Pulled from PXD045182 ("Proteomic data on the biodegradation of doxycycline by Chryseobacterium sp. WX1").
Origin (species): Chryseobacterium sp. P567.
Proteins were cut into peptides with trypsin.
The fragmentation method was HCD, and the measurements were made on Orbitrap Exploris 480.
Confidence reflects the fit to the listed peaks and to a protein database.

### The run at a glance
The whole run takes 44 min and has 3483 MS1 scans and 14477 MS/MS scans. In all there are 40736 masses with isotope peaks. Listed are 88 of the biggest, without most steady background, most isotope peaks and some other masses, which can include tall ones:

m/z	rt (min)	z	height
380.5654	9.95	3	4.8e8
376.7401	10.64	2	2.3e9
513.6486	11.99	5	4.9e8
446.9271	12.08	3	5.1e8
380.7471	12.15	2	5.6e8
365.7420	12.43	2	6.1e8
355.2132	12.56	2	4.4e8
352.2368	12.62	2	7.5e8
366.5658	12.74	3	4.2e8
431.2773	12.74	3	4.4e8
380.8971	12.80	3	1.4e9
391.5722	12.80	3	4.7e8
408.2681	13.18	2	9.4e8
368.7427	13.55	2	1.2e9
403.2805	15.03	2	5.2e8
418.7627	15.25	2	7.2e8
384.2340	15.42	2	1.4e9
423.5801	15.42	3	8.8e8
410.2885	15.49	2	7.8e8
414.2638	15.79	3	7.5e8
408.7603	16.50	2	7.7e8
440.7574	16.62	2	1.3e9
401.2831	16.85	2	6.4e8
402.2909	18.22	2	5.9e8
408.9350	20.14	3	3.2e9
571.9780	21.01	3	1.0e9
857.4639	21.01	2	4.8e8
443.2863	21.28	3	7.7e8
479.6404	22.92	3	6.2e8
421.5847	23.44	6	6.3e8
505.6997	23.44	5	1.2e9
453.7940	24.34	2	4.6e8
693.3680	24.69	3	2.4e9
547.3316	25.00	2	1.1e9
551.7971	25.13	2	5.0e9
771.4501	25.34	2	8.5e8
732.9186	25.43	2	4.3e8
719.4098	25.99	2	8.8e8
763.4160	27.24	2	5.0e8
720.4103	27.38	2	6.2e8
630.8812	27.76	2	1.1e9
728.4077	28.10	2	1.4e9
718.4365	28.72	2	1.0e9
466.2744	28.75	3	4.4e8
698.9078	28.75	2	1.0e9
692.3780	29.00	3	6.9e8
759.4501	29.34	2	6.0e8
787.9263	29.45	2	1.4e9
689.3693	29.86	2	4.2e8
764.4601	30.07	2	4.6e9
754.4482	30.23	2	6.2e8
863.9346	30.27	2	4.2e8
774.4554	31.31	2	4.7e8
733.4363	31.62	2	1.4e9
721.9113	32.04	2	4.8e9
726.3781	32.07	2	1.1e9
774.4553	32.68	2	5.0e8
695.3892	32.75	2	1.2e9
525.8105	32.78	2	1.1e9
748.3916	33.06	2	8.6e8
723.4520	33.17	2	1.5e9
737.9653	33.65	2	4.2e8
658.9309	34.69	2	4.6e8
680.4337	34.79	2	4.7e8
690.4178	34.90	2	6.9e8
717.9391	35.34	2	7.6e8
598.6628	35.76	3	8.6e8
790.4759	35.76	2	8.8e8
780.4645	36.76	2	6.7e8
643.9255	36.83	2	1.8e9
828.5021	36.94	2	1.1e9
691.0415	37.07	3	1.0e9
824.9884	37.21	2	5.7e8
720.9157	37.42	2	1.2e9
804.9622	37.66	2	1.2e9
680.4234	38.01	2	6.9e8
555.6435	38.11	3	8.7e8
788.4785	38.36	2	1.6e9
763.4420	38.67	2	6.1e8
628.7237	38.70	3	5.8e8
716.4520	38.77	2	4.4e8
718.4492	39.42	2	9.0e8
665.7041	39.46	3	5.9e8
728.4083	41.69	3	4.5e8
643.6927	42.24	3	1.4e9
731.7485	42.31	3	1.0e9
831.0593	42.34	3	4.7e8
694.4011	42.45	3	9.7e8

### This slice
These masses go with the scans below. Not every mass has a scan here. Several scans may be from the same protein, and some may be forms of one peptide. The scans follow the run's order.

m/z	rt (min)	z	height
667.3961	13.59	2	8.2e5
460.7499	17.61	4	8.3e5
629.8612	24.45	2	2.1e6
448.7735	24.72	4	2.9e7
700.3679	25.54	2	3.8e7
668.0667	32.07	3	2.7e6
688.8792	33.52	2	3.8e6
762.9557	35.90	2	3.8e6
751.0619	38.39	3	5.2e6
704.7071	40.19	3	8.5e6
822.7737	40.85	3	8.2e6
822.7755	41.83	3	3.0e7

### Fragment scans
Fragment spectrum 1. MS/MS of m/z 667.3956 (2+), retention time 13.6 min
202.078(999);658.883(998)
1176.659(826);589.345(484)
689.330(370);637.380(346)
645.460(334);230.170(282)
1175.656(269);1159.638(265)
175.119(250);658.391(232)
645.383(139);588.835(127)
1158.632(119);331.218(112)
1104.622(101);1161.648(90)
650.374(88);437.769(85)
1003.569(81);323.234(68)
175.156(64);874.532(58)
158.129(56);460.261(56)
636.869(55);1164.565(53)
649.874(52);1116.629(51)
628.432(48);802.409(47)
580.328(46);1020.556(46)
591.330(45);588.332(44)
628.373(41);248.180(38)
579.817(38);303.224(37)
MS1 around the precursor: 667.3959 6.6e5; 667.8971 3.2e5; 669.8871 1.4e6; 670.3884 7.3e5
Fragment matches:
* 175.12 = y1+
* 230.17 = tag ion
* 303.22 = a1+
* 331.22 = b1+
* 437.77 = y5++
* 460.26 = b2+
* 628.43 = y3-NH3+
* 645.46 = y3+
* 658.39 = p-H2O++
* 658.88 = p-NH3++
* 689.33 = b4+
* 802.41 = b5+
* 874.53 = y5+
* 1003.57 = y6+
Interpretation: [+229.1629]-TENDLK[+229.1629]R [uncertain, 60%]
Protein: NAD-dependent epimerase/dehydratase family protein (EU348_04760, A0A411DJJ0, Chryseobacterium indologenes), if the peptide is right

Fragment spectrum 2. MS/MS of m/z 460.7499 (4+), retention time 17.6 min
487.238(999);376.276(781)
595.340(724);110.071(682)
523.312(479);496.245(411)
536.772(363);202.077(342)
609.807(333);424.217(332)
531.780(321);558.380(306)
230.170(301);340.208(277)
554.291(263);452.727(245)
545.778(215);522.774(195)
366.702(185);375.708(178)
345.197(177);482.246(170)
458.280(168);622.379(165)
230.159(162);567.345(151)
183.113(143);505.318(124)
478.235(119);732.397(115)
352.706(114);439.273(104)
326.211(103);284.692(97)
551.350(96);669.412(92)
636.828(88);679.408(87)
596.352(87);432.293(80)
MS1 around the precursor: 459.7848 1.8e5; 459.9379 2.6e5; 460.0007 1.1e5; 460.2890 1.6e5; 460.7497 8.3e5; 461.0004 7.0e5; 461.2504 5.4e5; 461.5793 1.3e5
Fragment matches:
* 110.07 = imm. H
* 230.17 = tag ion
* 345.20 = b1+
* 366.70 = b4++
* 376.28 = y1+
* 424.22 = b5++
* 452.73 = b6++
* 458.28 = b2+
* 487.24 = b7-H2O++
* 496.25 = b7++
* 523.31 = y2+
* 536.77 = b8-H2O++
* 545.78 = b8++
* 558.38 = y3-CH4SO+
* 567.35 = a3+
* 595.34 = b3+
* 609.81 = b9++
* 622.38 = y3+
* 732.40 = b4+
Interpretation: [+229.1629]-DLHHN[+0.9840]GSVQVM[+15.9949]K[+229.1629] [secure, 99%]
Protein: Carbon-nitrogen hydrolase (EU348_09445, A0A411DM01, Chryseobacterium indologenes)

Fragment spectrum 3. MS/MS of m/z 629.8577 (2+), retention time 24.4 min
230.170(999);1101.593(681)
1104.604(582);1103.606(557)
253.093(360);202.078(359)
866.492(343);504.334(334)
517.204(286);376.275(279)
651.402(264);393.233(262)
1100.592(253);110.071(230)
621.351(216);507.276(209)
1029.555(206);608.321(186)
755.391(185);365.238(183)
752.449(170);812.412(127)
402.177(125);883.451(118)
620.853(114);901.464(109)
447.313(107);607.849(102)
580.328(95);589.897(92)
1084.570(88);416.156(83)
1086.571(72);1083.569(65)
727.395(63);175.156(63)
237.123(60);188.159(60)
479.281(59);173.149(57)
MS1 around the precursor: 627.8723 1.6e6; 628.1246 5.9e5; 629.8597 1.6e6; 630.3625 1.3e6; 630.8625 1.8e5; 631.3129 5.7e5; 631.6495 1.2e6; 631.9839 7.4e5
Fragment matches:
* 230.17 = tag ion
* 365.24 = a1+
* 376.28 = y1+
* 393.23 = b1+
* 447.31 = y2+
* 479.28 = a2+
* 504.33 = y3+
* 507.28 = b2+
* 580.33 = a3+
* 608.32 = b3+
* 620.85 = p-H2O++
* 621.35 = p-NH3++
* 651.40 = y4+
* 727.40 = a4+
* 752.45 = y5+
* 755.39 = b4+
* 812.41 = b5+
* 866.49 = y6+
* 883.45 = b6+
Interpretation: [+229.1629]-YNTFGAK[+229.1629] [probable, 90%]
Protein: Aminomethyltransferase (gcvT, A0A411DM20, Chryseobacterium indologenes)

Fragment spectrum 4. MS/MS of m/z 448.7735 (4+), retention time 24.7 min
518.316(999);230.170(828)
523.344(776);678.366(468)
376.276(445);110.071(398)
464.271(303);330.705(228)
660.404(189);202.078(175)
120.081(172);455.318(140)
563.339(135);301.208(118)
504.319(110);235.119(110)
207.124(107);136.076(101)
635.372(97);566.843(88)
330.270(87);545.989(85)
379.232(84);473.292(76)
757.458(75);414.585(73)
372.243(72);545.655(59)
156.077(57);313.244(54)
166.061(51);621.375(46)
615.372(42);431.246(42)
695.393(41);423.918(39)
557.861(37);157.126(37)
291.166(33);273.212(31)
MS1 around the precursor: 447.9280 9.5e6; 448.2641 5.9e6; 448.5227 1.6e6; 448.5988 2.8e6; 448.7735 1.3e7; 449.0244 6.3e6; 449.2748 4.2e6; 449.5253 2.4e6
Fragment matches:
* 110.07 = imm. H
* 120.08 = imm. F
* 136.08 = imm. Y
* 207.12 = internal-PH-CO
* 230.17 = tag ion
* 235.12 = internal-PH
* 273.21 = a1+
* 301.21 = b1+
* 330.71 = y3++
* 372.24 = y5+++
* 376.28 = y1+
* 379.23 = y4++
* 423.92 = b7+++
* 455.32 = internal-K[+229.1629]P
* 464.27 = b2+
* 473.29 = internal-DK[+229.1629]
* 518.32 = b5++
* 523.34 = y2+
* 557.86 = y5++
* 563.34 = b3+
* 566.84 = b6++
* 615.37 = y6++
* 635.37 = b7++
* 660.40 = y3+
* 678.37 = b4+
* 757.46 = y4+
Interpretation: [+229.1629]-AYVDK[+229.1629]PHFK[+229.1629] [secure, 99%]
Protein: Aminomethyltransferase (gcvT, A0A411DM20, Chryseobacterium indologenes)

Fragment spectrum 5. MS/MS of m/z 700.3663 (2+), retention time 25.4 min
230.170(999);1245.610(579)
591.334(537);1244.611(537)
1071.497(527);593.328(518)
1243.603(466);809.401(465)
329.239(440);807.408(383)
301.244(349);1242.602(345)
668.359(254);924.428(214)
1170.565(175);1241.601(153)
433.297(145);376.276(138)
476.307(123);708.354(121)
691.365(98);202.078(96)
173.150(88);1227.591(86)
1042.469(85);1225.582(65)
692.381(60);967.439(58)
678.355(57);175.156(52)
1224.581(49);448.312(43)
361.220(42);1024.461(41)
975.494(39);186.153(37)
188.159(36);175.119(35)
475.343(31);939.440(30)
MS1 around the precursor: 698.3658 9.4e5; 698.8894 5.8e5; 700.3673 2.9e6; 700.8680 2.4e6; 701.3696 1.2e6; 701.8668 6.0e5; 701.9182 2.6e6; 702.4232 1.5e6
Fragment matches:
* 230.17 = tag ion
* 301.24 = a1+
* 329.24 = b1+
* 376.28 = y1+
* 433.30 = y2+
* 448.31 = a2+
* 476.31 = b2+
* 591.33 = b3+
* 593.33 = y3+
* 691.37 = p-H2O++
* 692.38 = b4+
* 708.35 = y4+
* 807.41 = b5+
* 809.40 = y5+
* 924.43 = y6+
* 939.44 = a6+
* 967.44 = b6+
* 1024.46 = b7+
* 1071.50 = y7+
Interpretation: [+229.1629]-VFDTDC[+57.0215]GK[+229.1629] [secure, 99%]
Protein: Carbon-nitrogen hydrolase (EU348_09445, A0A411DM01, Chryseobacterium indologenes)

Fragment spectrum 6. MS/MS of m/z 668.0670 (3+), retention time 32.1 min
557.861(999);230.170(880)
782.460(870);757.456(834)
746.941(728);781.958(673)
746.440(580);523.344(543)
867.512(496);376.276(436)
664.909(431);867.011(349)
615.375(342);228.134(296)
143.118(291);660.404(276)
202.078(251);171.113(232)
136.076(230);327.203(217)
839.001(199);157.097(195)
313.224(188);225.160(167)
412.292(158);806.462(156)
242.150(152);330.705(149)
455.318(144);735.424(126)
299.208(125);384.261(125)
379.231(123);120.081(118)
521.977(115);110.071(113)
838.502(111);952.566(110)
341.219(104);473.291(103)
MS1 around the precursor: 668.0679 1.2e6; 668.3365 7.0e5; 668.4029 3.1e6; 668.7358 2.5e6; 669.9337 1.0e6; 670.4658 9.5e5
Against scan 4, the neutral mass is about 210.11 Da heavier. Shared peaks include scan 4's y1+, y2+, y3+, y3++, y4+, y4++, y5++ and y6++.
Fragment matches:
* 110.07 = imm. H
* 120.08 = imm. F
* 136.08 = imm. Y
* 143.12 = internal-GL-CO
* 157.10 = b2+
* 171.11 = internal-GL
* 228.13 = internal-GLG
* 230.17 = tag ion
* 242.15 = internal-GLA
* 299.21 = a4+
* 327.20 = b4+
* 330.71 = y3++
* 341.22 = internal-GLGL
* 376.28 = y1+
* 379.23 = y4++
* 455.32 = internal-K[+229.1629]P
* 473.29 = internal-DK[+229.1629]
* 523.34 = y2+
* 557.86 = y5++
* 615.38 = y6++
* 660.40 = y3+
* 664.91 = y7++
* 735.42 = internal-YVDK[+229.1629]
* 746.44 = y8++
* 746.94 = y8++ M+1
* 757.46 = y4+
* 781.96 = y9++
* 782.46 = y9++ M+1
* 838.50 = y10++
* 839.00 = y10++ M+1
* 867.01 = y11++
* 867.51 = y11++ M+1
Interpretation: VGLGLAYVDK[+229.1629]PHFK[+229.1629] [secure, 99%]
Protein: Aminomethyltransferase (gcvT, A0A411DM20, Chryseobacterium indologenes)

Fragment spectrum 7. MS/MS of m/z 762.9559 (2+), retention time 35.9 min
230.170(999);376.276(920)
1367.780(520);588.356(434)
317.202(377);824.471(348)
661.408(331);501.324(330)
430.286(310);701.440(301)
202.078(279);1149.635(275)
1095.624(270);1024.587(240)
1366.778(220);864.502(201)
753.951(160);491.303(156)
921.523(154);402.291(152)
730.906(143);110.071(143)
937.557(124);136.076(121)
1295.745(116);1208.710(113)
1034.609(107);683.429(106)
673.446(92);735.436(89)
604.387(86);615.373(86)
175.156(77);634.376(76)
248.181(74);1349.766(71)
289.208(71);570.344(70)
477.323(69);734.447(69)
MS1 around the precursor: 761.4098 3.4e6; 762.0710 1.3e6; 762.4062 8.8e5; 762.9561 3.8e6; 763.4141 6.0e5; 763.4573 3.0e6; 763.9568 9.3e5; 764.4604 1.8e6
Fragment matches:
* 136.08 = imm. Y
* 230.17 = tag ion
* 289.21 = a1+
* 317.20 = b1+
* 376.28 = y1+
* 402.29 = a2+
* 430.29 = b2+
* 491.30 = y2+
* 501.32 = b3+
* 570.34 = b4-H2O+
* 588.36 = b4+
* 604.39 = y3+
* 661.41 = y4+
* 673.45 = a5+
* 683.43 = b5-H2O+
* 701.44 = b5+
* 753.95 = p-H2O++
* 824.47 = y5+
* 864.50 = b6+
* 921.52 = b7+
* 937.56 = y6+
* 1024.59 = y7+
* 1034.61 = b8+
* 1095.62 = y8+
* 1149.64 = b9+
* 1208.71 = y9+
Interpretation: [+229.1629]-SIASLYGLDK[+229.1629] [secure, 99%]
Protein: LysM domain-containing protein (EU348_04365, A0A411DJ78, Chryseobacterium indologenes)

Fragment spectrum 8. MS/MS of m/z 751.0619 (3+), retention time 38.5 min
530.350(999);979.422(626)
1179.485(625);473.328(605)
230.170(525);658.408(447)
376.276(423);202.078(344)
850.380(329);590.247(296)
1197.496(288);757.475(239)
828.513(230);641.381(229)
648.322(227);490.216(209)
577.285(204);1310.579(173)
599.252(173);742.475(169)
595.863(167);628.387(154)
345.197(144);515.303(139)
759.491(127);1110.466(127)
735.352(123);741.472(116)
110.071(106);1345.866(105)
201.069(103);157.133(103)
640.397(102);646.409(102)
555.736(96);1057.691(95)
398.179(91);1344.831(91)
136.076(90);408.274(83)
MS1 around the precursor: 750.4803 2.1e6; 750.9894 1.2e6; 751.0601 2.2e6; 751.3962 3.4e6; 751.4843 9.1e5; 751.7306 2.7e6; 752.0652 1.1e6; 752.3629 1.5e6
Fragment matches:
* 230.17 = tag ion
* 376.28 = y1+
* 473.33 = y2+
* 530.35 = y3+
* 577.29 = b3+
* 640.40 = y4-H2O+
* 641.38 = y4-NH3+
* 648.32 = b4+
* 658.41 = y4+
* 735.35 = b5+
* 757.48 = y5+
* 828.51 = y6+
* 850.38 = b6+
* 979.42 = b7+
* 1110.47 = b8+
* 1179.49 = b9-H2O+
* 1197.50 = b9+
* 1310.58 = b10+
Interpretation: [+229.1629]-MTN[+0.9840]ASDEMSLLAVQGPK[+229.1629] [probable, 95%]
Protein: Aminomethyltransferase (gcvT, A0A411DM20, Chryseobacterium indologenes)

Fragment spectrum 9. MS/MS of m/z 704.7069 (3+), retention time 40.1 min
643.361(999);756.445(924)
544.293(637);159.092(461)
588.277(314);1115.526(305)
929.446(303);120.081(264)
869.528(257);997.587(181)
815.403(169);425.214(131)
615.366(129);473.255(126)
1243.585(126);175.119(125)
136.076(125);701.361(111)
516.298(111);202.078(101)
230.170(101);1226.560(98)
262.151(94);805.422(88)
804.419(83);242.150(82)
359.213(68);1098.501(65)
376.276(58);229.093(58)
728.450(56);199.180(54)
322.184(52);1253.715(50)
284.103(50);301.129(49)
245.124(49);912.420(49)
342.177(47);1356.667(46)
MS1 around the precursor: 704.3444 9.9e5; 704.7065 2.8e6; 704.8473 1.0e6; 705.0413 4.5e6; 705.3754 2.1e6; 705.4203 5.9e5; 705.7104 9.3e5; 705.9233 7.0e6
Fragment matches:
* 136.08 = imm. Y
* 159.09 = imm. W
* 175.12 = y1+
* 229.09 = internal-NN
* 230.17 = tag ion
* 242.15 = internal-LQ
* 245.12 = y2-NH3+
* 262.15 = y2+
* 301.13 = internal-WN
* 342.18 = y5-H2O++
* 359.21 = b1+
* 425.21 = y3+
* 473.26 = b2+
* 516.30 = a3+
* 544.29 = b3+
* 588.28 = y4+
* 615.37 = a4+
* 643.36 = b4+
* 701.36 = y5+
* 728.45 = a5+
* 756.45 = b5+
* 815.40 = y6+
* 869.53 = b6+
* 912.42 = y7-NH3+
* 929.45 = y7+
* 997.59 = b7+
* 1098.50 = y8-NH3+
* 1115.53 = y8+
* 1226.56 = y9-NH3+
* 1243.59 = y9+
* 1356.67 = y10+
Interpretation: [+229.1629]-ENAVLLQWNNIYYSR [secure, 99%]
Protein: Carbon-nitrogen hydrolase (EU348_09445, A0A411DM01, Chryseobacterium indologenes)

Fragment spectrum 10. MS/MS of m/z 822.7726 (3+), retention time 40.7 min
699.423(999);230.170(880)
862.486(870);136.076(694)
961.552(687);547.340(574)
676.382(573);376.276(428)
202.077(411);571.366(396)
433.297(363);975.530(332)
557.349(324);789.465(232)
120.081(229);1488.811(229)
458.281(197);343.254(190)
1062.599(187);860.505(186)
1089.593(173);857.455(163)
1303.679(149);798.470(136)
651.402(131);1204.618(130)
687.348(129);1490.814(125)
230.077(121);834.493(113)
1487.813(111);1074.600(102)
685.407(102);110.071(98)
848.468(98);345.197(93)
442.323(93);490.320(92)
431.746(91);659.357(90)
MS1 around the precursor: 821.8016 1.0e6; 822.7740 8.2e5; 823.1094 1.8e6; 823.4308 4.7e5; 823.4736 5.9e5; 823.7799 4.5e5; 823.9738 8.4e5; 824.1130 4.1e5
Fragment matches:
* 136.08 = imm. Y
* 230.08 = internal-NN[+0.9840]
* 230.17 = tag ion
* 345.20 = b1+
* 376.28 = y1+
* 433.30 = y2+
* 458.28 = b2+
* 547.34 = y3+
* 571.37 = b3+
* 659.36 = y4-NH3+
* 676.38 = y4+
* 699.42 = b4+
* 789.47 = y5+
* 834.49 = a5+
* 860.51 = y6+
* 862.49 = b5+
* 961.55 = b6+
* 975.53 = y7+
* 1062.60 = b7+
* 1074.60 = y8+
* 1303.68 = y10+
Interpretation: [+229.1629]-DLLQYVTTNN[+0.9840]VDALENGK[+229.1629] [uncertain, 50%] or [+229.1629]-DLLQYVTTN[+0.9840]NVDALENGK[+229.1629] [uncertain, 45%]
Protein: Aminomethyltransferase (gcvT, A0A411DM20, Chryseobacterium indologenes)

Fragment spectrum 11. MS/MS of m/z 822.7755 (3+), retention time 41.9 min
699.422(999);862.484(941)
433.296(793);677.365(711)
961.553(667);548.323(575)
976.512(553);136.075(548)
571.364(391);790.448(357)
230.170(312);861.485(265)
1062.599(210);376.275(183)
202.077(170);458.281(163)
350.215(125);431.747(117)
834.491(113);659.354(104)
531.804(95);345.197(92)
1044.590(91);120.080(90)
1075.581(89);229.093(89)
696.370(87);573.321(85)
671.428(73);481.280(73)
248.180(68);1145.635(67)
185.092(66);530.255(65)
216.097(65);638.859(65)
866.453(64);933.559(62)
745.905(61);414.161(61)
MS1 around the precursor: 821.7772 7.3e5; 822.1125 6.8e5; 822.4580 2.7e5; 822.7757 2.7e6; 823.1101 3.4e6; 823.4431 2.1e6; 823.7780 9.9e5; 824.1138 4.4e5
Fragment matches:
* 136.08 = imm. Y
* 216.10 = internal-TN
* 229.09 = internal-NN
* 230.17 = tag ion
* 345.20 = b1+
* 376.28 = y1+
* 433.30 = y2+
* 458.28 = b2+
* 548.32 = y3+
* 571.36 = b3+
* 659.35 = y4-H2O+
* 671.43 = a4+
* 677.37 = y4+
* 699.42 = b4+
* 790.45 = y5+
* 834.49 = a5+
* 861.49 = y6+
* 862.48 = b5+
* 933.56 = a6+
* 961.55 = b6+
* 976.51 = y7+
* 1044.59 = b7-H2O+
* 1062.60 = b7+
* 1075.58 = y8+
* 1145.64 = b8-H2O+
Interpretation: [+229.1629]-DLLQYVTTNNVDALEN[+0.9840]GK[+229.1629] [secure, 99%]
Protein: Aminomethyltransferase (gcvT, A0A411DM20, Chryseobacterium indologenes)

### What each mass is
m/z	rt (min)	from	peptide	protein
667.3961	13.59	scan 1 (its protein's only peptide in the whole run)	[+229.1629]-TENDLK[+229.1629]R (uncertain)	NAD-dependent epimerase/dehydratase family protein (A0A411DJJ0), if the peptide is right (rests on one peptide)
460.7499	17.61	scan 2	[+229.1629]-DLHHN[+0.9840]GSVQVM[+15.9949]K[+229.1629]	Carbon-nitrogen hydrolase (A0A411DM01)
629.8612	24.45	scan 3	[+229.1629]-YNTFGAK[+229.1629]	gcvT
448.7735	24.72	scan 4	[+229.1629]-AYVDK[+229.1629]PHFK[+229.1629]	gcvT
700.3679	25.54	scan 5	[+229.1629]-VFDTDC[+57.0215]GK[+229.1629]	Carbon-nitrogen hydrolase (A0A411DM01)
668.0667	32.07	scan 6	VGLGLAYVDK[+229.1629]PHFK[+229.1629]	gcvT
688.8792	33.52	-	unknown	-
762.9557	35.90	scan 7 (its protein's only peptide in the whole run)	[+229.1629]-SIASLYGLDK[+229.1629]	LysM domain-containing protein (A0A411DJ78) (rests on one peptide)
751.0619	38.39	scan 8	[+229.1629]-MTN[+0.9840]ASDEMSLLAVQGPK[+229.1629]	gcvT
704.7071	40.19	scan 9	[+229.1629]-ENAVLLQWNNIYYSR	Carbon-nitrogen hydrolase (A0A411DM01)
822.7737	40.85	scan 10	[+229.1629]-DLLQYVTTNN[+0.9840]VDALENGK[+229.1629] (site uncertain)	gcvT
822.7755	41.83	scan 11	[+229.1629]-DLLQYVTTNNVDALEN[+0.9840]GK[+229.1629]	gcvT

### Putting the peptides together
- Scans 2, 5 and 9: 3 peptides of Carbon-nitrogen hydrolase (EU348_09445, A0A411DM01, Chryseobacterium indologenes). These scans cover residues 193-207, 354-361 and 477-488 of its 500 residues.
- Scans 3, 4, 6, 8, 10 and 11: 5 peptides of Aminomethyltransferase (gcvT, A0A411DM20, Chryseobacterium indologenes). These scans cover residues 63-80, 126-149 and 321-334 of its 358 residues.